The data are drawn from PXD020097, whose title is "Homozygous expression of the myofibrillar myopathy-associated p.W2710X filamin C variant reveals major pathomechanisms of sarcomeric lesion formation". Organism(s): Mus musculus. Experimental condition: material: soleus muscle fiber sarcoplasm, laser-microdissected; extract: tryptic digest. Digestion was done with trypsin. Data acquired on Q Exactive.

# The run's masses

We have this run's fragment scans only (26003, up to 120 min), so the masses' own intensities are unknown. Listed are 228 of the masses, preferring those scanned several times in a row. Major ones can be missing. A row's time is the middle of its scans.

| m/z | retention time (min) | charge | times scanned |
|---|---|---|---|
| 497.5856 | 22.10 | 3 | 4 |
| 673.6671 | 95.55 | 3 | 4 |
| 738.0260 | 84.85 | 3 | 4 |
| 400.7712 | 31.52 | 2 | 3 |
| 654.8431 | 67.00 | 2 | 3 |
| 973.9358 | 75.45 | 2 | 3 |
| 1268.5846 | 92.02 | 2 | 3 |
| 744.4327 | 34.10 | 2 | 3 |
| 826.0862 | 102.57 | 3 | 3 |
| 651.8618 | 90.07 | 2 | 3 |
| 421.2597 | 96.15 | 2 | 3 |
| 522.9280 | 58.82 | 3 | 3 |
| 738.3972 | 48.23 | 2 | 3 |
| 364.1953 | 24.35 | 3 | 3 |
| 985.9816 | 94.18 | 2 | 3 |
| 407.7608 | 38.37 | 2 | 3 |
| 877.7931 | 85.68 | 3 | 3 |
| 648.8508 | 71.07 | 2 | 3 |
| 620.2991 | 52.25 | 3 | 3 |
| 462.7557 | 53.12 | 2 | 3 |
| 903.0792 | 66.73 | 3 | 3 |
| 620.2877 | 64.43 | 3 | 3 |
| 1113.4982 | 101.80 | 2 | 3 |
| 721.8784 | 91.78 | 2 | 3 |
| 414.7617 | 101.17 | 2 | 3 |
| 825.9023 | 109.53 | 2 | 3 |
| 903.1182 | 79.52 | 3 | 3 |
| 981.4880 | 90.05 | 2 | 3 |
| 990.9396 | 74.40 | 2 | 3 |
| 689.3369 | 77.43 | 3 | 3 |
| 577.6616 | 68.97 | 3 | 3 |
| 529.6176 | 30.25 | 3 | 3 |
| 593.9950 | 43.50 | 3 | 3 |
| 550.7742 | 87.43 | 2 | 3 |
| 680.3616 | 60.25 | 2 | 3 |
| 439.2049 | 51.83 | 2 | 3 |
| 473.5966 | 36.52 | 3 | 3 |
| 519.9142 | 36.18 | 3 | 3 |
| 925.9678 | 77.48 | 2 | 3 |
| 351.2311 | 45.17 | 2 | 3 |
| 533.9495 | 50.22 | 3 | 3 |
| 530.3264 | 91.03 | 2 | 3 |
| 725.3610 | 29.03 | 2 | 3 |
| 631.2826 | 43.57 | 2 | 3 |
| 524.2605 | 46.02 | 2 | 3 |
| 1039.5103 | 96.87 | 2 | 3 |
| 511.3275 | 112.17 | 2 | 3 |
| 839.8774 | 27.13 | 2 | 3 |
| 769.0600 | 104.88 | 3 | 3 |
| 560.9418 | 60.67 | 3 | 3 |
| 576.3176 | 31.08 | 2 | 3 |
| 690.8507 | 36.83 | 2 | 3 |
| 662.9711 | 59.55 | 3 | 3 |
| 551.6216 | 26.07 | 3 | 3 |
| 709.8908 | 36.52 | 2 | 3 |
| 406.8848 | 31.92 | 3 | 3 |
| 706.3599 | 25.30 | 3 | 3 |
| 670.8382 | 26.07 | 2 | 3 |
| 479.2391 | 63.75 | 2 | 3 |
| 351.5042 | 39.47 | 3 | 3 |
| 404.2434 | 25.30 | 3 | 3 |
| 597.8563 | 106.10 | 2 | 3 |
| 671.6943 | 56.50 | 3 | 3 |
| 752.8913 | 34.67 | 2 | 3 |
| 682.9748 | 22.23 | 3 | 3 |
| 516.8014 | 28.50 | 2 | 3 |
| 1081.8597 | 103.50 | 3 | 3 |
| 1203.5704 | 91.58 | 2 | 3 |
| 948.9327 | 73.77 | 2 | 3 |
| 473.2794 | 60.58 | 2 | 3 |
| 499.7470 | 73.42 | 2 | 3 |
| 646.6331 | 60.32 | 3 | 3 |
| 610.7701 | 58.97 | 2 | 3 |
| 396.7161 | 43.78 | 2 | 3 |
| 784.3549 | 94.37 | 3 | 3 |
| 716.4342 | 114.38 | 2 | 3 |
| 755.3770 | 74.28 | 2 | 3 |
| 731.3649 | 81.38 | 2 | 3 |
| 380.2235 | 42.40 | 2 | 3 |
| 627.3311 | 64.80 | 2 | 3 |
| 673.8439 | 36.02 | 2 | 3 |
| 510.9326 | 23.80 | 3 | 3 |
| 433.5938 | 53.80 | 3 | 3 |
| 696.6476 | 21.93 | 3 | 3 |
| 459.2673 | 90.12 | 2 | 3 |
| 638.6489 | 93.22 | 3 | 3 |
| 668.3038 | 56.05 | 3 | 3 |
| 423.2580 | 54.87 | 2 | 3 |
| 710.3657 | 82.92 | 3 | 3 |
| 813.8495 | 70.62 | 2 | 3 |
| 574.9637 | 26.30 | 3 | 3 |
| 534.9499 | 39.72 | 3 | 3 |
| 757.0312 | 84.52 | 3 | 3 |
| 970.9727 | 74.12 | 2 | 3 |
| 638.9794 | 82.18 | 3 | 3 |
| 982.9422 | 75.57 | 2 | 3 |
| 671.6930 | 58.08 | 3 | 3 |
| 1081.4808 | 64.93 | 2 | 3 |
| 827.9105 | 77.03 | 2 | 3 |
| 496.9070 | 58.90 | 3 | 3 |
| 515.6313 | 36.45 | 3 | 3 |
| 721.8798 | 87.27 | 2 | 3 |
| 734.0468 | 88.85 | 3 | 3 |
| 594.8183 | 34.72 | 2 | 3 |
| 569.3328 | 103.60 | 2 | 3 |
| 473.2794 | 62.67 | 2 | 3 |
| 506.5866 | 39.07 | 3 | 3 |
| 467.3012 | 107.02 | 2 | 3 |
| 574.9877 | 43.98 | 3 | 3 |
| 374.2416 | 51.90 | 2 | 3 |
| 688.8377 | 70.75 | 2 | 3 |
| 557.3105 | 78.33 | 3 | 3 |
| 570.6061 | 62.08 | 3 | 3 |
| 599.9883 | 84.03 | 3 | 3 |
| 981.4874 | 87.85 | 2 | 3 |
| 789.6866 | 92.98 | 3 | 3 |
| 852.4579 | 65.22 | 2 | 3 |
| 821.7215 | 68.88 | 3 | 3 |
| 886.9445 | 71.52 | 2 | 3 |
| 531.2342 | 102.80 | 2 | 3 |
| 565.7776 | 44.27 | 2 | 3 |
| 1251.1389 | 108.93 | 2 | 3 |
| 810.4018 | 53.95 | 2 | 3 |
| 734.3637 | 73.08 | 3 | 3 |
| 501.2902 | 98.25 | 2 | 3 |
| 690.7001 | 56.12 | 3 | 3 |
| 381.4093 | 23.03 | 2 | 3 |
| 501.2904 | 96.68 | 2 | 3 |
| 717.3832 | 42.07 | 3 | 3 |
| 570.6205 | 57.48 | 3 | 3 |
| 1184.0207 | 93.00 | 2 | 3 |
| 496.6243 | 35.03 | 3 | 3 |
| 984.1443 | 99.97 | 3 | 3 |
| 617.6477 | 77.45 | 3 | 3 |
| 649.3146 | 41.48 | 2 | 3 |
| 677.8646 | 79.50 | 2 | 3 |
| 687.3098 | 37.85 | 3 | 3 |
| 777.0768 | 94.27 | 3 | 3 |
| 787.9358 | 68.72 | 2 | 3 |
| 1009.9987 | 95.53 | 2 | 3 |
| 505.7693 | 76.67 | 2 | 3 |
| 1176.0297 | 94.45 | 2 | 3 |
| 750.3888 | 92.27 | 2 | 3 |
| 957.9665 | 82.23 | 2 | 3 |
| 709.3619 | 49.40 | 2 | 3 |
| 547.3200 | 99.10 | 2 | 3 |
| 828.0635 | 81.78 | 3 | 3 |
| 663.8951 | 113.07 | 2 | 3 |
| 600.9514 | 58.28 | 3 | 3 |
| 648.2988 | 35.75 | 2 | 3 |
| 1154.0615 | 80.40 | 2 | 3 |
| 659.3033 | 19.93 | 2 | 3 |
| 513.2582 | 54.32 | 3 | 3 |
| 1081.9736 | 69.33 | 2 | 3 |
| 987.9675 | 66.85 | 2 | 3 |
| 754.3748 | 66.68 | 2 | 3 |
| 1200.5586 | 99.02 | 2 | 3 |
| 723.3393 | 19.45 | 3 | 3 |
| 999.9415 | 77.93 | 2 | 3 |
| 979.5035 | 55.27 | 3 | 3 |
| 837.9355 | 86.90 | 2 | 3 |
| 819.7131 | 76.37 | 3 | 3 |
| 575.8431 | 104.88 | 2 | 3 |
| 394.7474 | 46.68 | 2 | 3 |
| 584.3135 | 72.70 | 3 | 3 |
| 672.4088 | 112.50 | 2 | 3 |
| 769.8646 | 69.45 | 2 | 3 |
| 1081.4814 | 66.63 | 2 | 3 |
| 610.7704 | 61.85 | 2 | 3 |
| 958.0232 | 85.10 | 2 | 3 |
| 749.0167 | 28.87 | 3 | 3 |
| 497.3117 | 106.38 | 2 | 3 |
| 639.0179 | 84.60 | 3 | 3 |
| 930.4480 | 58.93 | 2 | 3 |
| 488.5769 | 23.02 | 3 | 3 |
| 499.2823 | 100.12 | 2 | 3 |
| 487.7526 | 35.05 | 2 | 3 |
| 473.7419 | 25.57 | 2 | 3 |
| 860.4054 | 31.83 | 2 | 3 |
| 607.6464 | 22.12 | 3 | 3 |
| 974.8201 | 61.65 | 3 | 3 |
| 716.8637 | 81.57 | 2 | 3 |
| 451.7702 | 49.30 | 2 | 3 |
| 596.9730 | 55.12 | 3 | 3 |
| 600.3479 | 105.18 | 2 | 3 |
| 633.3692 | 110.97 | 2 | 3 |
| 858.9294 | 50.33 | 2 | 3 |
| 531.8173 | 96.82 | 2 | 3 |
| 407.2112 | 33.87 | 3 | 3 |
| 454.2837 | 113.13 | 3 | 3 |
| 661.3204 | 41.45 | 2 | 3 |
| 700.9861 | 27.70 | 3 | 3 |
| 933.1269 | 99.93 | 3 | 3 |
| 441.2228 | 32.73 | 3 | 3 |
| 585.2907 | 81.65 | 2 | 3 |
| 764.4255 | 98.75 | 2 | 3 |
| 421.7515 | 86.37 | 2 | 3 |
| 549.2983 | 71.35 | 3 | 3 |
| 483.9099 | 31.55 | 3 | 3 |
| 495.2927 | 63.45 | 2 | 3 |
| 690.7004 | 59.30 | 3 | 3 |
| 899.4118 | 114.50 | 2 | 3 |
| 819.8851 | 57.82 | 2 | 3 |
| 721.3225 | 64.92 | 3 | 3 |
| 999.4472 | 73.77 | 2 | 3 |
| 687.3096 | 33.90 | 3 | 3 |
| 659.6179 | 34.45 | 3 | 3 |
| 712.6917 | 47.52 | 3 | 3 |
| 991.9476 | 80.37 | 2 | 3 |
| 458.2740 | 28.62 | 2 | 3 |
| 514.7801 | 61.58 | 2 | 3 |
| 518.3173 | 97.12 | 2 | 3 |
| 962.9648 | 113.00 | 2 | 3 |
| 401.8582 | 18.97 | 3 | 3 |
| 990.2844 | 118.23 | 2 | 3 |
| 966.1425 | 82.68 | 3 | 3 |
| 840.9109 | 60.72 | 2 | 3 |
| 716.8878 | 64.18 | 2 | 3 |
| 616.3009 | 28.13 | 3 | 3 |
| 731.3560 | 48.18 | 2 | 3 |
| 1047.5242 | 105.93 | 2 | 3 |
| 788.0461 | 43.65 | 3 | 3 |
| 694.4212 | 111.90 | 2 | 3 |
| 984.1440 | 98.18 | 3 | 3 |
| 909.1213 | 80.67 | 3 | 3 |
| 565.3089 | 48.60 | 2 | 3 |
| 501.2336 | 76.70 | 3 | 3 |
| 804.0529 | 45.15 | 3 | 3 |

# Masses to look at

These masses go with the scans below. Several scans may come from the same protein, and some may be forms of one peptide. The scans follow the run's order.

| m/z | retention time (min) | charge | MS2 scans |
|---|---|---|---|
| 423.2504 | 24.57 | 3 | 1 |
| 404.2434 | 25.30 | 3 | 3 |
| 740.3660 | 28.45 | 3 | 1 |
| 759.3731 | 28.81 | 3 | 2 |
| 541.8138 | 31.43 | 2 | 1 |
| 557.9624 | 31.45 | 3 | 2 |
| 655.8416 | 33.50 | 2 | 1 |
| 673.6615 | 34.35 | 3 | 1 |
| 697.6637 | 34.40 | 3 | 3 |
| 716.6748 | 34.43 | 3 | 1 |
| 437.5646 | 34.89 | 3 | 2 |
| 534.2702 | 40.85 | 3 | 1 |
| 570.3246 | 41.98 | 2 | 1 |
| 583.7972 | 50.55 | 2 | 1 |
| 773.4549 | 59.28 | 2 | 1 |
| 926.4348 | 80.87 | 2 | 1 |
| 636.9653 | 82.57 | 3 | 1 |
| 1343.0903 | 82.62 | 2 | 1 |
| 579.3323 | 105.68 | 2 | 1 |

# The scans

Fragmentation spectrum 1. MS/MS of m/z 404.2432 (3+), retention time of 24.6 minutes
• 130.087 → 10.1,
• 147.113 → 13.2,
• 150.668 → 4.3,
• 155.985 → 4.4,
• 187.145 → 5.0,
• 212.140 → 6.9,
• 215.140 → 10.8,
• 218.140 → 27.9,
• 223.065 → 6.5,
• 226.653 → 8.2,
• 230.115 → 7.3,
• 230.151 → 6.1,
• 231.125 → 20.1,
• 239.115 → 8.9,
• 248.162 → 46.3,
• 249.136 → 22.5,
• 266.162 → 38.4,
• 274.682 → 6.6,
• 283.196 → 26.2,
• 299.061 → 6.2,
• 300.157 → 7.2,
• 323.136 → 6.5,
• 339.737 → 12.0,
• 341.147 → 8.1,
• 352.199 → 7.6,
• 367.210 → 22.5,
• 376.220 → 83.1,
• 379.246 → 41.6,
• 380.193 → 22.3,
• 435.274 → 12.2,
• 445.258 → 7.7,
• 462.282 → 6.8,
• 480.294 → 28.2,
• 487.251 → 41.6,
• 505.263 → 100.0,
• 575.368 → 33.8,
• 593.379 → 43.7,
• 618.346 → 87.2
Best hit: KHTLIIEGATK 99%
Peak identities: 147.113 y1; 248.162 y2; 376.220 y4; 505.263 y5; 618.346 y6; 266.162 b2; 367.210 b3; 480.294 b4; 593.379 b5; 130.087 y1-NH3; 230.151 y2-H2O; 487.251 y5-H2O; 249.136 b2-NH3; 462.282 b4-H2O; 575.368 b5-H2O; 187.145 internal TL-CO; 215.140 internal TL; 230.115 internal GAT; 239.115 internal HT; 300.157 internal IEG; 352.199 internal HTL

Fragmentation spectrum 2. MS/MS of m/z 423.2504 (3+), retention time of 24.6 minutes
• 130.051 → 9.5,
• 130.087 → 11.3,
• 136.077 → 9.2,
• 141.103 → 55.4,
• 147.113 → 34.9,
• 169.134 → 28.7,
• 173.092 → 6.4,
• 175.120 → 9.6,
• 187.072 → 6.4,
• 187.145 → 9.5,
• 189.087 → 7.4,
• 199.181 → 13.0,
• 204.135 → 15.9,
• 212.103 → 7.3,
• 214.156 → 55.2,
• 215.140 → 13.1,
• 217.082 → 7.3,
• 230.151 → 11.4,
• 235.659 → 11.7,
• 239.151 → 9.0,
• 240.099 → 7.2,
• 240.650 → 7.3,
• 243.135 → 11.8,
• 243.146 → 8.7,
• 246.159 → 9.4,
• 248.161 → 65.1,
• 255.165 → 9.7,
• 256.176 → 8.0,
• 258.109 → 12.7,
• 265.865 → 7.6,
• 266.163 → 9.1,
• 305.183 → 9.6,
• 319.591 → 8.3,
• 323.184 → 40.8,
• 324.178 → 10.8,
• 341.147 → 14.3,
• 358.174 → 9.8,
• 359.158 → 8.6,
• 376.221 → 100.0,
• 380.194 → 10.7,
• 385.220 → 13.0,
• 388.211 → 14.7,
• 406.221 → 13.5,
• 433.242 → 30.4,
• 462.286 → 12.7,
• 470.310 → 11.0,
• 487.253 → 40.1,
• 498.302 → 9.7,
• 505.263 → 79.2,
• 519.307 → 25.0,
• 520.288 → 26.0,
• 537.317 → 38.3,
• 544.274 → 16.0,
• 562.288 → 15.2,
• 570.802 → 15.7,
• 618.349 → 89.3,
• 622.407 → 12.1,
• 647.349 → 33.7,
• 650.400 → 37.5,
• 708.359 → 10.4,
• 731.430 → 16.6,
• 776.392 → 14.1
Against scan 1, this peptide measures about 57.02 Da heavier. The peaks in common include scan 1's y1, y2, y4, y5 and y6. Moved by the same mass: that scan's b2 to 323.184, b4 to 537.317, b5 to 650.400.
Best hit: [Carbamidomethyl]-KHTLIIEGATK 65%; else KH[Carbamidomethyl]TLIIEGATK 5%
Localization is not certain.
Peak identities (best match): 147.113 y1; 248.161 y2; 376.221 y4; 505.263 y5; 618.349 y6; 731.430 y7; 323.184 b2; 537.317 b4; 650.400 b5; 130.087 y1-NH3; 230.151 y2-H2O; 487.253 y5-H2O; 406.221 b3-H2O; 519.307 b4-H2O; 520.288 b4-NH3; 622.407 a5; 173.092 internal AT; 187.072 internal EG; 187.145 internal TL-CO; 215.140 internal TL; 240.099 internal EGA-H2O; 243.135 internal IE; 258.109 internal EGA; 359.158 internal EGAT

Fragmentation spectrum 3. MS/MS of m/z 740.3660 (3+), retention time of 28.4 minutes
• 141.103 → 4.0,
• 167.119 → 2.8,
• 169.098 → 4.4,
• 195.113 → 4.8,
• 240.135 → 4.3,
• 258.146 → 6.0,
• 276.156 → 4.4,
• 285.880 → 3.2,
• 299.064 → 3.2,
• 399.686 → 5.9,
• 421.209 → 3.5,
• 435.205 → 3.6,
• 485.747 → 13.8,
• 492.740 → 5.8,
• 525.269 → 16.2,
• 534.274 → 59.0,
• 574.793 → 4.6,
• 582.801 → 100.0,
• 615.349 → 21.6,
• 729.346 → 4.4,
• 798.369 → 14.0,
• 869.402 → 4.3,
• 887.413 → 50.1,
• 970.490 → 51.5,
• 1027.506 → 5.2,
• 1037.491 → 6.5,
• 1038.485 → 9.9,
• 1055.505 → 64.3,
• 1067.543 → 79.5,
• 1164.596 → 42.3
Best hit: KEENEVSAPAPPPEEPNKEK 90%
Peak identities: 276.156 y2; 615.349 y5; 970.490 y8; 485.747 y8++; 1067.543 y9; 534.274 y9++; 1164.596 y10; 582.801 y10++; 258.146 b2; 729.346 b6; 887.413 b8; 492.740 b9++; 1055.505 b10; 525.269 y9-H2O++; 240.135 b2-H2O; 798.369 b7-H2O; 399.686 b7-H2O++; 869.402 b8-H2O; 435.205 b8-H2O++; 1037.491 b10-H2O; 1038.485 b10-NH3; 1027.506 a10; 141.103 internal AP-CO; 167.119 internal PP-CO; 169.098 internal AP; 195.113 internal PP; 421.209 internal PPPE

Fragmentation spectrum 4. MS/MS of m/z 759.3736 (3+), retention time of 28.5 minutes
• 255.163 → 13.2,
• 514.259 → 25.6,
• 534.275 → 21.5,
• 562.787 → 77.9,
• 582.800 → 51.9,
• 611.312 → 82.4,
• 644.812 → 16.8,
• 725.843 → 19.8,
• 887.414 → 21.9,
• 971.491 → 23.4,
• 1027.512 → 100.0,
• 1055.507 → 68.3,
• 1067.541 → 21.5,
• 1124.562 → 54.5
Best hit: KEENEVSAPAPPPEEPNK[Carbamidomethyl]EK 10%; else KEENEVSAPAPPPEE[Carbamidomethyl]PNKEK 10%; else KEENEVSAPAPPPE[Carbamidomethyl]EPNKEK 10%; else KEENEVSAPAPPPEEPNKE[Carbamidomethyl]K 10%
Localization is not certain.
Peak identities (best match): 1027.512 y8; 514.259 y8++; 1124.562 y9; 562.787 y9++; 611.312 y10++; 887.414 b8; 1055.507 b10

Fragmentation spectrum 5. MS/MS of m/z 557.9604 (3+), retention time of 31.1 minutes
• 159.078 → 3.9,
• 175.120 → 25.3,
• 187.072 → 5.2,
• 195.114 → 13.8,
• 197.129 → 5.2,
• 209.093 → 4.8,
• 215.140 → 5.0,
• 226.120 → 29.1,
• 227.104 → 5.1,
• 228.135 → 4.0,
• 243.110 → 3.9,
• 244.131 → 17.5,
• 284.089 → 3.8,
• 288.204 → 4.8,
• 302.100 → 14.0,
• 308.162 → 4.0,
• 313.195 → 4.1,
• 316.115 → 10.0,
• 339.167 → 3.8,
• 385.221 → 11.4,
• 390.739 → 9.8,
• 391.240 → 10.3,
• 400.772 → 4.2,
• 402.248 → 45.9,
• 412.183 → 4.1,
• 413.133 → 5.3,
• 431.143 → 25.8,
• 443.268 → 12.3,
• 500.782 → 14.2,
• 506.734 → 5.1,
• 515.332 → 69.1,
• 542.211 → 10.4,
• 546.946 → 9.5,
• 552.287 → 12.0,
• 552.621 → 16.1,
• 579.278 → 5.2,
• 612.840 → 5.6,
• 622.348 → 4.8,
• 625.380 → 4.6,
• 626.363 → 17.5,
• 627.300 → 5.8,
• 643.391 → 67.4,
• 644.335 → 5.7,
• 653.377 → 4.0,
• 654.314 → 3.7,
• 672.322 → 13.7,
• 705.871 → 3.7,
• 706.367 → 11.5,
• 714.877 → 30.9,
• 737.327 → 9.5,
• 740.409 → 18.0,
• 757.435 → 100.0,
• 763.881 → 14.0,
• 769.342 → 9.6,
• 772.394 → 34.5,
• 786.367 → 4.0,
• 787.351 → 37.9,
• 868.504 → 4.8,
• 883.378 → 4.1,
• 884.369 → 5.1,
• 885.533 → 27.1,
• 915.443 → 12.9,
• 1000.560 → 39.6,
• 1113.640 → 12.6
Best hit: KDGEEIDKNQINIR 99%
Peak identities: 175.120 y1; 288.204 y2; 402.248 y3; 515.332 y4; 643.391 y5; 757.435 y6; 885.533 y7; 443.268 y7++; 1000.560 y8; 500.782 y8++; 1113.640 y9; 714.877 y12++; 772.394 y13++; 244.131 b2; 672.322 b6; 787.351 b7; 915.443 b8; 579.278 b10++; 385.221 y3-NH3; 626.363 y5-NH3; 740.409 y6-NH3; 868.504 y7-NH3; 612.840 y10-H2O++; 705.871 y12-H2O++; 706.367 y12-NH3++; 763.881 y13-NH3++; 226.120 b2-H2O; 227.104 b2-NH3; 412.183 b4-H2O; 542.211 b5-NH3; 654.314 b6-H2O; 769.342 b7-H2O; 506.734 b9-NH3++; 552.287 p-NH3+++; 159.078 internal GE-CO; 187.072 internal GE; 228.135 internal IN; 243.110 internal NQ; 284.089 internal DGE-H2O; 302.100 internal DGE; 316.115 internal GEE; 431.143 internal DGEE; 552.621 p-NH3+++ M+1

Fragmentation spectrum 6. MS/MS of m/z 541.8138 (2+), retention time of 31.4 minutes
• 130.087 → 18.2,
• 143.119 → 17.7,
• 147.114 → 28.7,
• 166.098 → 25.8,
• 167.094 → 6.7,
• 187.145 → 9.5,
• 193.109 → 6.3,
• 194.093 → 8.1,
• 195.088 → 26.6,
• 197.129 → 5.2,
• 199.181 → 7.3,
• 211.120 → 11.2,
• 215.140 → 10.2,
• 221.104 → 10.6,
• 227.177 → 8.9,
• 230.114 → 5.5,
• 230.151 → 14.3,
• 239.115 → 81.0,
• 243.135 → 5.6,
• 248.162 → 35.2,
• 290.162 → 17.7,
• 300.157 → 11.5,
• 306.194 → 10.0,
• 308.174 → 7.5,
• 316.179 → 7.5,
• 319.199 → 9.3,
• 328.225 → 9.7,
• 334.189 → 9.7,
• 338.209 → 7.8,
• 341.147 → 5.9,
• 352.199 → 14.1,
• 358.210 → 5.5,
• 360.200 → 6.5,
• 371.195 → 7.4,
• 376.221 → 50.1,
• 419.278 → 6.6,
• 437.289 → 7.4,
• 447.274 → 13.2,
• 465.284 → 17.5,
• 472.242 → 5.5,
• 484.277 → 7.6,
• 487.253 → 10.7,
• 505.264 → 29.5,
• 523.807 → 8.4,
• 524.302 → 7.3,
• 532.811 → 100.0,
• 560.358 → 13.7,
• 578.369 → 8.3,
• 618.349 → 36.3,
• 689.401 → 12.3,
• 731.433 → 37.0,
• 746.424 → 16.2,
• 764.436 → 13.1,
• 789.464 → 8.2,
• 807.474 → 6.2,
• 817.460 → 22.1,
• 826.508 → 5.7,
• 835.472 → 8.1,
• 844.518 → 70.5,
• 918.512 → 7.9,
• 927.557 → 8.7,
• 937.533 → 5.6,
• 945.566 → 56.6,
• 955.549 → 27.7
Relative to scan 1, the neutral mass is about 128.09 Da lighter. Recurring here: that scan's y1, y2, y4, y5 and y6. Moved by the same mass: scan 1's b3 to 239.115 (b2 here), b4 to 352.199 (b3 here), b5 to 465.284 (b4 here).
Best hit: HTLIIEGATK 99%
Peak identities: 147.114 y1; 248.162 y2; 319.199 y3; 376.221 y4; 505.264 y5; 618.349 y6; 731.433 y7; 844.518 y8; 945.566 y9; 239.115 b2; 352.199 b3; 465.284 b4; 578.369 b5; 764.436 b7; 835.472 b8; 130.087 y1-NH3; 230.151 y2-H2O; 358.210 y4-H2O; 487.253 y5-H2O; 826.508 y8-H2O; 927.557 y9-H2O; 221.104 b2-H2O; 334.189 b3-H2O; 447.274 b4-H2O; 560.358 b5-H2O; 689.401 b6-H2O; 746.424 b7-H2O; 817.460 b8-H2O; 918.512 b9-H2O; 211.120 a2; 437.289 a4; 807.474 a8; 532.811 p-H2O++; 187.145 internal TL-CO; 197.129 internal TL-H2O; 199.181 internal LI-CO; 215.140 internal TL; 227.177 internal LI; 230.114 internal GAT; 243.135 internal IE; 300.157 internal IEG; 328.225 internal TLI; 371.195 internal IEGA

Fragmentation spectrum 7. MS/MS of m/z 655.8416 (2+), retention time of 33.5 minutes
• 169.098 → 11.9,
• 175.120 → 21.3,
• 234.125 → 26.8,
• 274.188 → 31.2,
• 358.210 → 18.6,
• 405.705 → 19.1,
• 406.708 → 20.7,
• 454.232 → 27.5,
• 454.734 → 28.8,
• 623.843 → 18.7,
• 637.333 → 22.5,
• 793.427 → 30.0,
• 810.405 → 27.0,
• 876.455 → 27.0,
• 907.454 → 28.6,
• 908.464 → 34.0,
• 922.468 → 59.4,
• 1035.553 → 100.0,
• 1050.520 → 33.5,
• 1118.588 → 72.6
Best hit: KM[Oxidation]IEGVAYEVR 99%
Peak identities: 175.120 y1; 274.188 y2; 637.333 y5; 793.427 y7; 922.468 y8; 1035.553 y9; 908.464 b8; 454.734 b8++; 1118.588 y10-CH4SO; 623.843 p-CH4SO++

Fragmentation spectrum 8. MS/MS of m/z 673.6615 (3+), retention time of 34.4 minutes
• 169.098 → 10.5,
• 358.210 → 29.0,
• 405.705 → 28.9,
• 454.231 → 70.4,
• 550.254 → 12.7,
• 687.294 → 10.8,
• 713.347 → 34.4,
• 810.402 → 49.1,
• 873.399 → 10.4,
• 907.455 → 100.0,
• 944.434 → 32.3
Best hit: [Carbamidomethyl]-KEENEVSAPAPPPEEPNK 35%
Peak identities: 358.210 y3; 713.347 y6; 810.402 y7; 405.705 y7++; 907.455 y8; 454.231 y8++; 687.294 b5; 873.399 b7; 944.434 b8; 169.098 internal AP; 550.254 internal PPPEE

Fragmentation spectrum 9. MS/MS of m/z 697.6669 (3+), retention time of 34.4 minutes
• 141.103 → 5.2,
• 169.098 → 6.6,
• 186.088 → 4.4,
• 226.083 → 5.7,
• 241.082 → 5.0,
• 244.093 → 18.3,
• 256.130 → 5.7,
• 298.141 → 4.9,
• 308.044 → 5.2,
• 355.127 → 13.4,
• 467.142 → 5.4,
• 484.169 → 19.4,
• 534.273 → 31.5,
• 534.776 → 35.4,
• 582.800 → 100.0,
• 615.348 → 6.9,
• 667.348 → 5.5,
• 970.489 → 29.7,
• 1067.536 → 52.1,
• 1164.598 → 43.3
Compared with scan 3, this peptide measures about 128.10 Da lighter. The peaks in common include scan 3's y5, y8, y9, y9++, y10 and y10++.
Best hit: EENEVSAPAPPPEEPNKEK 60%
Peak identities: 615.348 y5; 970.489 y8; 1067.536 y9; 534.273 y9++; 1164.598 y10; 582.800 y10++; 241.082 b2-H2O; 355.127 b3-H2O; 484.169 b4-H2O; 141.103 internal AP-CO; 169.098 internal AP; 226.083 internal EN-H2O; 244.093 internal EN; 256.130 internal SAP; 534.776 y9++ M+1

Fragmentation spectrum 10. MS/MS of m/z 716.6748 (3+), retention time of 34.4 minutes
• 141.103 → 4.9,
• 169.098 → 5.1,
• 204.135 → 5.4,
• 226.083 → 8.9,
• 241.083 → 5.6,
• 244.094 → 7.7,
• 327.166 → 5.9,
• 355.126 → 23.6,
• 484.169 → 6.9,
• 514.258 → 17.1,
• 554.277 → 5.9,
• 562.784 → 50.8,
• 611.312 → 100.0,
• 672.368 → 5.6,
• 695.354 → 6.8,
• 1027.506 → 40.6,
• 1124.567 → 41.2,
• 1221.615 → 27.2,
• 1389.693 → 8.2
Best hit: EENEVSAPAPPPEEPNK[Carbamidomethyl]EK 15%; else EENEVSAPAPPPEEPNKE[Carbamidomethyl]K 10%; else EENEVSAPAPPPEEPNKEK[Carbamidomethyl] 10%
Localization is not certain.
Peak identities (best match): 672.368 y5; 1027.506 y8; 514.258 y8++; 1124.567 y9; 562.784 y9++; 1221.615 y10; 611.312 y10++; 1389.693 y12; 695.354 y12++; 554.277 y9-NH3++; 241.083 b2-H2O; 355.126 b3-H2O; 484.169 b4-H2O; 141.103 internal AP-CO; 169.098 internal AP; 226.083 internal EN-H2O; 244.094 internal EN; 327.166 internal SAPA

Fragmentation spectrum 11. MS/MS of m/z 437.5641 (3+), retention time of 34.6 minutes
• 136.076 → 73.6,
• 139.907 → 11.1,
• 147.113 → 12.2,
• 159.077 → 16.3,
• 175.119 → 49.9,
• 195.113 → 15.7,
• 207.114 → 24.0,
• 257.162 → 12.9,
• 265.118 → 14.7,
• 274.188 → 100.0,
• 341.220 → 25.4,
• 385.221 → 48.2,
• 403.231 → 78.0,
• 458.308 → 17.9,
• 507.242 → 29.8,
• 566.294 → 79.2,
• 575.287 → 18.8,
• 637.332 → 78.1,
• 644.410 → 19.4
The same neutral mass as scan 7, at another charge. Shared peaks include scan 7's y1, y2 and y5.
Best hit: KM[Oxidation]IEGVAYEVR 99%
Peak identities: 175.119 y1; 274.188 y2; 403.231 y3; 566.294 y4; 637.332 y5; 195.113 b3++; 575.287 b5; 257.162 y2-NH3; 385.221 y3-H2O; 136.076 Y immonium

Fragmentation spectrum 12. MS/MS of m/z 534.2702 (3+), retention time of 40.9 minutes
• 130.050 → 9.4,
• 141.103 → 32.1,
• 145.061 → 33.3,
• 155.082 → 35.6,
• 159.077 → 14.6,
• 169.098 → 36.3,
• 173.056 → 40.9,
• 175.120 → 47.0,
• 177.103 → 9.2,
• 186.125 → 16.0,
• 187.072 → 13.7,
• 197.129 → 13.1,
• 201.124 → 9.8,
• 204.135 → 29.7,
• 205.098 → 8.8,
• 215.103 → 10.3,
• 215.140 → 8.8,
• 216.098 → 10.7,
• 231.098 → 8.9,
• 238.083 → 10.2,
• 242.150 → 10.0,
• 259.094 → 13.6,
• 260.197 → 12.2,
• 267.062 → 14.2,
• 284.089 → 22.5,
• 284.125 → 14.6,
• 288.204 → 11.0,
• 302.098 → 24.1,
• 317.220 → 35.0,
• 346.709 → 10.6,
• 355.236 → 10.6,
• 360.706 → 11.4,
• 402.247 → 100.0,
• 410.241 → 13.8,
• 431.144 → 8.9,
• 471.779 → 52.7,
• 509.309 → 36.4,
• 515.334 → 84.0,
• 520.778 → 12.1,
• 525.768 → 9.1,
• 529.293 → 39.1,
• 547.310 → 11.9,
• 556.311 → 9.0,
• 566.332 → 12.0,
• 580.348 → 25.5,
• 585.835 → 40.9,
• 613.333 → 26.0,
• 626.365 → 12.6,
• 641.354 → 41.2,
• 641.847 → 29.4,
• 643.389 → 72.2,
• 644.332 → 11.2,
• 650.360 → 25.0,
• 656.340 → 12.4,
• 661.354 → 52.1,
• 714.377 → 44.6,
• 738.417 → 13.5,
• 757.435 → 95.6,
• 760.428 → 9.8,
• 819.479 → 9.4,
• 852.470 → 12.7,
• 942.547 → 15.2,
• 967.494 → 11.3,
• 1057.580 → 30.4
Compared with scan 5, the neutral mass is about 71.07 Da lighter. The peaks in common include that scan's y1, y2, y3, y4, y5 and y6. Moved by the same mass: that scan's b2 to 173.056.
Best hit: DGEEIDK[Carbamidomethyl]NQINIR 90%
Peak identities: 175.120 y1; 288.204 y2; 402.247 y3; 515.334 y4; 643.389 y5; 757.435 y6; 942.547 y7; 471.779 y7++; 1057.580 y8; 529.293 y8++; 585.835 y9++; 650.360 y10++; 173.056 b2; 302.098 b3; 431.144 b4; 626.365 y5-NH3; 520.778 y8-NH3++; 641.354 y10-H2O++; 641.847 y10-NH3++; 284.089 b3-H2O; 145.061 a2; 159.077 internal GE-CO; 187.072 internal GE; 231.098 internal EE-CO; 242.150 internal QI; 259.094 internal EE

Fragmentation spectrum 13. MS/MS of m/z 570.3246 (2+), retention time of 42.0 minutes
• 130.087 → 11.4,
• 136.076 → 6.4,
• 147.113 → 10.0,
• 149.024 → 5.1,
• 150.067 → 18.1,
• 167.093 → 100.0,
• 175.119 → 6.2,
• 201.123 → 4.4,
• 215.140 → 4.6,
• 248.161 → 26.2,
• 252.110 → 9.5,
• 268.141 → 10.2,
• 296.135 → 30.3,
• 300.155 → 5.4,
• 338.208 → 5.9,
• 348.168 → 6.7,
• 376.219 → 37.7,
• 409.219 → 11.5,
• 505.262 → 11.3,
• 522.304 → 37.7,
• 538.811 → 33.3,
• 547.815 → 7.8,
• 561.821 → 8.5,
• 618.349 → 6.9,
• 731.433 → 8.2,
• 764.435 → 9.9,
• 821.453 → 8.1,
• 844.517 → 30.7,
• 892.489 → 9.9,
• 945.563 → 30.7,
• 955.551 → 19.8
Against scan 6, this peptide measures about 57.02 Da heavier. The peaks in common include that scan's y1, y2, y4, y5, y6, y7, y8 and y9. Moved by the same mass: that scan's b2 to 296.135, b3 to 409.219, b4 to 522.304, b7 to 821.453, b8 to 892.489.
Best hit: [Carbamidomethyl]-HTLIIEGATK 65%; else H[Carbamidomethyl]TLIIEGATK 25%
Localization is not certain.
Peak identities (best match): 147.113 y1; 248.161 y2; 376.219 y4; 505.262 y5; 618.349 y6; 731.433 y7; 844.517 y8; 945.563 y9; 296.135 b2; 409.219 b3; 522.304 b4; 764.435 b6; 821.453 b7; 892.489 b8; 130.087 y1-NH3; 167.093 a1; 268.141 a2; 215.140 internal TL; 300.155 internal IEG

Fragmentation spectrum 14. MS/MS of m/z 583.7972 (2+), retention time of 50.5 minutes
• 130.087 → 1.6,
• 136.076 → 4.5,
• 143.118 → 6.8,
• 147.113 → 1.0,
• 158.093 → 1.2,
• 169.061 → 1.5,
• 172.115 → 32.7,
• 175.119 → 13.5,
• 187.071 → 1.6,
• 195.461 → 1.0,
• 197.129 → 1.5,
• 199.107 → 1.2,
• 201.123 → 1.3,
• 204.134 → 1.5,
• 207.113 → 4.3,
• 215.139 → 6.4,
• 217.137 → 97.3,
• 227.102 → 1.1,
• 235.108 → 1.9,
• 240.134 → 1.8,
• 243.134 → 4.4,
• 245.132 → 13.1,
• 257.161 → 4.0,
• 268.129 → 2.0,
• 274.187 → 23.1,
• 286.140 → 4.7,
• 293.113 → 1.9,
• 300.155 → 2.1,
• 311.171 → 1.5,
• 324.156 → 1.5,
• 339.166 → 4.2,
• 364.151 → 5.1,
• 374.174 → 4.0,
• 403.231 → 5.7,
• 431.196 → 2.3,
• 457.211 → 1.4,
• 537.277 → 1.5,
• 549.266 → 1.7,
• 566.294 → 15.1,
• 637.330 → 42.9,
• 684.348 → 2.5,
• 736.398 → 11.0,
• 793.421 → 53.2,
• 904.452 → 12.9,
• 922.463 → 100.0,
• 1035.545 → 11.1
Against scan 7, this peptide measures about 144.09 Da lighter. Shared peaks include scan 7's y1, y2, y5, y7, y8 and y9.
Best hit: MIEGVAYEVR 99%
Peak identities: 175.119 y1; 274.187 y2; 403.231 y3; 566.294 y4; 637.330 y5; 736.398 y6; 793.421 y7; 922.463 y8; 1035.545 y9; 245.132 b2; 374.174 b3; 431.196 b4; 158.093 y1-NH3; 257.161 y2-NH3; 549.266 y4-NH3; 904.452 y8-H2O; 217.137 a2; 169.061 internal EG-H2O; 187.071 internal EG; 207.113 internal AY-CO; 215.139 internal IE-CO; 235.108 internal AY; 243.134 internal IE; 268.129 internal EGV-H2O; 286.140 internal EGV; 293.113 internal YE; 300.155 internal IEG; 364.151 internal AYE; 136.076 Y immonium

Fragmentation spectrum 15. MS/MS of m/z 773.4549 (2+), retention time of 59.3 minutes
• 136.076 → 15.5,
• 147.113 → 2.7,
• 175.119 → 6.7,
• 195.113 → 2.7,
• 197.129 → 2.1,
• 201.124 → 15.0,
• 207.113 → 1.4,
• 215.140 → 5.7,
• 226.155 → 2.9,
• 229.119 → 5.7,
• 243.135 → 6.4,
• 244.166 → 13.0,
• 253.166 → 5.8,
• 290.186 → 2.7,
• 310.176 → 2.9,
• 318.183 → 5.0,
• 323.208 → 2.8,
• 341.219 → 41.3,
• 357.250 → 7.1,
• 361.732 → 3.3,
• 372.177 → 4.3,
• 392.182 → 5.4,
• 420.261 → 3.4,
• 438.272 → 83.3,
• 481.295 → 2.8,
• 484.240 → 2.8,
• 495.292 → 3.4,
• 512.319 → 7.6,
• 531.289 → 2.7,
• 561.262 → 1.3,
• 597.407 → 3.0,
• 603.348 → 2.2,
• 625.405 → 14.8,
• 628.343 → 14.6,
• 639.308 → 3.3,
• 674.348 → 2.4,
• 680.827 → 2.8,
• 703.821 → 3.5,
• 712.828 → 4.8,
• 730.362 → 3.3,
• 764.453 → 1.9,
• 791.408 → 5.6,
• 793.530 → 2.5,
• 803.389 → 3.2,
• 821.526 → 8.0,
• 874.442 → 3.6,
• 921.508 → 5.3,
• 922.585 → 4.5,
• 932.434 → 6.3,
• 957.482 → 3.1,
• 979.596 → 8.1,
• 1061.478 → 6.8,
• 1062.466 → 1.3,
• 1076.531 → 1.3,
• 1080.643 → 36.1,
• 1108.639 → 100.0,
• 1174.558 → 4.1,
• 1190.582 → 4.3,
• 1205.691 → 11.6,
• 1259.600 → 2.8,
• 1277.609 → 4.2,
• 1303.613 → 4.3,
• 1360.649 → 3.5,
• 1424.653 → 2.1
Best hit: LRLEIPVTGEPPPK 99%
Peak identities: 147.113 y1; 244.166 y2; 341.219 y3; 438.272 y4; 921.508 y9; 512.319 b4; 625.405 b5; 821.526 b7; 979.596 b9; 1108.639 b10; 1205.691 b11; 603.348 b11++; 226.155 y2-H2O; 323.208 y3-H2O; 420.261 y4-H2O; 253.166 b2-NH3; 495.292 b4-NH3; 481.295 b9-H2O++; 597.407 a5; 793.530 a7; 1080.643 a10; 764.453 p-H2O++; 195.113 internal PP; 197.129 internal PV; 201.124 internal VT; 215.140 internal LE-CO; 243.135 internal LE; 484.240 internal PVTGE

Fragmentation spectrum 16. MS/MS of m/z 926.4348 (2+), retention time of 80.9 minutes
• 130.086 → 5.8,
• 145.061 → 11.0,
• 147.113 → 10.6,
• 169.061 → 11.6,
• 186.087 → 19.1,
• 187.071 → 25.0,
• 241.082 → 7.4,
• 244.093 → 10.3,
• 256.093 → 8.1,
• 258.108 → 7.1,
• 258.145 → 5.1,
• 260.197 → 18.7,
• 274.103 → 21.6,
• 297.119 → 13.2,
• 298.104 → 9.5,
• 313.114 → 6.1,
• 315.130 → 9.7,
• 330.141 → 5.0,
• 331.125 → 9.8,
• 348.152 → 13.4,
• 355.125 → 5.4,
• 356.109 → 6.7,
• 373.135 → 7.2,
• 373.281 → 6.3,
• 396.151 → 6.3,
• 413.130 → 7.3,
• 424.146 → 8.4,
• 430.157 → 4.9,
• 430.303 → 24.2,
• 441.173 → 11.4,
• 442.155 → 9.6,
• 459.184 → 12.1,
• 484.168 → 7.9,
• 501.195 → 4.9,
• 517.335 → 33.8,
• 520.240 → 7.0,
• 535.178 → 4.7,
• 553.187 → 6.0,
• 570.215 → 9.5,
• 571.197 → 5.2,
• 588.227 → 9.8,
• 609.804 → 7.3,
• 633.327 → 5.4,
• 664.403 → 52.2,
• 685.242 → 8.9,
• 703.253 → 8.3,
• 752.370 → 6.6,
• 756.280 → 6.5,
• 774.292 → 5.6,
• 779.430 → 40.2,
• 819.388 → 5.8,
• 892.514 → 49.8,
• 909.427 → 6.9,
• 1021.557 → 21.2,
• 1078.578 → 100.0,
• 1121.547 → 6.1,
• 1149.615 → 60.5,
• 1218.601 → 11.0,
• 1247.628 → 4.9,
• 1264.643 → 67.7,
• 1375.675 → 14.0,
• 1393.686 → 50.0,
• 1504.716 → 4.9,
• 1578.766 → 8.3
Best hit: SGEGQEDAGELDFSGLLK 99%
Peak identities: 147.113 y1; 260.197 y2; 373.281 y3; 430.303 y4; 517.335 y5; 664.403 y6; 779.430 y7; 892.514 y8; 1021.557 y9; 1078.578 y10; 1149.615 y11; 1264.643 y12; 1393.686 y13; 1578.766 y15; 145.061 b2; 274.103 b3; 331.125 b4; 459.184 b5; 588.227 b6; 703.253 b7; 774.292 b8; 130.086 y1-NH3; 1375.675 y13-H2O; 1504.716 y14-NH3; 752.370 y14-H2O++; 256.093 b3-H2O; 313.114 b4-H2O; 441.173 b5-H2O; 442.155 b5-NH3; 570.215 b6-H2O; 571.197 b6-NH3; 685.242 b7-H2O; 756.280 b8-H2O; 169.061 internal GE-H2O; 186.087 internal GQ; 187.071 internal GE; 244.093 internal GEG; 258.108 internal QE; 258.145 internal SGL; 297.119 internal EGQ-H2O; 315.130 internal EGQ; 355.125 internal QED-H2O; 373.135 internal QED; 430.157 internal GQED

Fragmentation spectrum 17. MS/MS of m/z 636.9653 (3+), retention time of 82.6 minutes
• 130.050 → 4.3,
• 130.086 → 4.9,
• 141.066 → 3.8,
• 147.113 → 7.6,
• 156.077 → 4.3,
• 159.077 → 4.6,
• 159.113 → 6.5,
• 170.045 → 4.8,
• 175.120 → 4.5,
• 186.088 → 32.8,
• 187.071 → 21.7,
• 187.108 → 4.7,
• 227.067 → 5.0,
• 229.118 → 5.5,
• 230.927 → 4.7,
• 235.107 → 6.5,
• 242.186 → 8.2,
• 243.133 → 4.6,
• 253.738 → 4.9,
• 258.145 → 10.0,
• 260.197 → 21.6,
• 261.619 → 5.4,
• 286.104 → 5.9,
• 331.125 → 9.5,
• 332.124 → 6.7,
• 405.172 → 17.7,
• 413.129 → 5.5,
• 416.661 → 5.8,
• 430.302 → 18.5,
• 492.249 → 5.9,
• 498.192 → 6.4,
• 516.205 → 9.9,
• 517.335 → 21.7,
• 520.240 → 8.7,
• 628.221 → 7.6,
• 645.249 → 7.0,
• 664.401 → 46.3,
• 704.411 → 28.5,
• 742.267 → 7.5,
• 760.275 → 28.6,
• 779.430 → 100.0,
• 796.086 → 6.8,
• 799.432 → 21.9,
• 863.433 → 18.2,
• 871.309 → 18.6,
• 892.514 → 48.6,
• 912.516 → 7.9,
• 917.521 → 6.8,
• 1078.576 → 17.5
Compared with scan 16, the neutral mass is about 57.02 Da heavier. Recurring here: scan 16's y1, y2, y4, y5, y6, y7, y8 and y10. Moved by the same mass: that scan's b3 to 331.125, b5 to 516.205, b6 to 645.249, b7 to 760.275.
Best hit: [Carbamidomethyl]-SGEGQEDAGELDFSGLLK 65%; else SGE[Carbamidomethyl]GQEDAGELDFSGLLK 5%
Localization is not certain.
Peak identities (best match): 147.113 y1; 260.197 y2; 430.302 y4; 517.335 y5; 664.401 y6; 779.430 y7; 892.514 y8; 1078.576 y10; 331.125 b3; 516.205 b5; 645.249 b6; 760.275 b7; 130.086 y1-NH3; 242.186 y2-H2O; 498.192 b5-H2O; 628.221 b6-NH3; 742.267 b7-H2O; 871.309 b9-NH3; 159.077 internal GE-CO; 186.088 internal GQ; 187.071 internal GE; 229.118 internal LD; 235.107 internal FS; 243.133 internal EL; 258.145 internal SGL

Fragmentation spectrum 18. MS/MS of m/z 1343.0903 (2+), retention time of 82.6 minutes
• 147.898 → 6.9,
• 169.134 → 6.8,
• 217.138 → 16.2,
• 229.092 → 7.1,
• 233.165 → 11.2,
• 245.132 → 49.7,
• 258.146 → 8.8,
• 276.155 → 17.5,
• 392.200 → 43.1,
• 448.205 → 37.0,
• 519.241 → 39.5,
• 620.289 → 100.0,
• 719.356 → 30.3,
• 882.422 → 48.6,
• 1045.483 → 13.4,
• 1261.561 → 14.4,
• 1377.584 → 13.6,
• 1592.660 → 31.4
Best hit: IMFINNC[Carbamidomethyl]SLTDDSEYYVTAGDEK 99%
Peak identities: 276.155 y2; 448.205 y4; 519.241 y5; 620.289 y6; 719.356 y7; 882.422 y8; 1045.483 y9; 1261.561 y11; 1592.660 y14; 245.132 b2; 392.200 b3; 258.146 y2-H2O; 217.138 a2; 229.092 internal NN

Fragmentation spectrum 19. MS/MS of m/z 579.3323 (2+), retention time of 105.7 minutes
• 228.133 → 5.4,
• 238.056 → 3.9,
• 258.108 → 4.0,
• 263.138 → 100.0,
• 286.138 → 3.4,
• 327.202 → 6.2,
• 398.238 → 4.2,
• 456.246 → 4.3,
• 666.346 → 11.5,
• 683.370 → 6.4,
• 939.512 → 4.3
Best hit: VGEAVNLVIPF 90%
Peak identities: 263.138 y2; 286.138 b3; 456.246 b5; 683.370 b7; 666.346 b7-NH3; 228.133 internal NL; 258.108 internal GEA; 327.202 internal VNL; 398.238 internal AVNL

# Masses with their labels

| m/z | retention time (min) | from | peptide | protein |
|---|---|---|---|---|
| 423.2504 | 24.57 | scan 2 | [Carbamidomethyl]-KHTLIIEGATK (uncertain) | Mybpc1, if the peptide is right |
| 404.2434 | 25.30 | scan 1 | KHTLIIEGATK | Mybpc1 |
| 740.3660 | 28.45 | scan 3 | KEENEVSAPAPPPEEPNKEK | Mybpc1 |
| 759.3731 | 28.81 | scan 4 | KEENEVSAPAPPPEEPNK[Carbamidomethyl]EK (only a guess) | Mybpc1, if the peptide is right |
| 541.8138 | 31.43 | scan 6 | HTLIIEGATK | Mybpc1 |
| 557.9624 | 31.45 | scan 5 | KDGEEIDKNQINIR | Mybpc1 |
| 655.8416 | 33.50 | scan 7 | KM[Oxidation]IEGVAYEVR | Mybpc1 |
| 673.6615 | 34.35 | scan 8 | [Carbamidomethyl]-KEENEVSAPAPPPEEPNK (only a guess) | Mybpc1, if the peptide is right |
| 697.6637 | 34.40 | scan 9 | EENEVSAPAPPPEEPNKEK (uncertain) | Mybpc1, if the peptide is right |
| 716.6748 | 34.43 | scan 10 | EENEVSAPAPPPEEPNK[Carbamidomethyl]EK (only a guess) | Mybpc1, if the peptide is right |
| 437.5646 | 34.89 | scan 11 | KM[Oxidation]IEGVAYEVR | Mybpc1 |
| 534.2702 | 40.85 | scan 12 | DGEEIDK[Carbamidomethyl]NQINIR | Mybpc1 |
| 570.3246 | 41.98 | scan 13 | [Carbamidomethyl]-HTLIIEGATK (site uncertain) | Mybpc1 |
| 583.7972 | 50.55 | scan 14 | MIEGVAYEVR | Mybpc1 |
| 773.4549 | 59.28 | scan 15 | LRLEIPVTGEPPPK | Mybpc1 |
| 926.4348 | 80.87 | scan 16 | SGEGQEDAGELDFSGLLK | Mybpc1 |
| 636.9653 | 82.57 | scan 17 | [Carbamidomethyl]-SGEGQEDAGELDFSGLLK (uncertain) | Mybpc1, if the peptide is right |
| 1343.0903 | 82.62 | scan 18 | IMFINNC[Carbamidomethyl]SLTDDSEYYVTAGDEK | Mybpc1 |
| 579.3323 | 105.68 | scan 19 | VGEAVNLVIPF | Mybpc1 |

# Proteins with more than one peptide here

- Scans 1, 3, 5, 6, 7, 11, 12, 13, 14, 15, 16, 18 and 19: 11 peptides of Myosin-binding protein C, slow-type (Mybpc1, Q6P6L5). These scans cover residues 7-26, 179-196, 309-331, 398-408, 544-557, 684-694, 836-846 and 858-871 of its 1124 residues. Scans 2, 4, 8, 9, 10 and 17 may belong here too.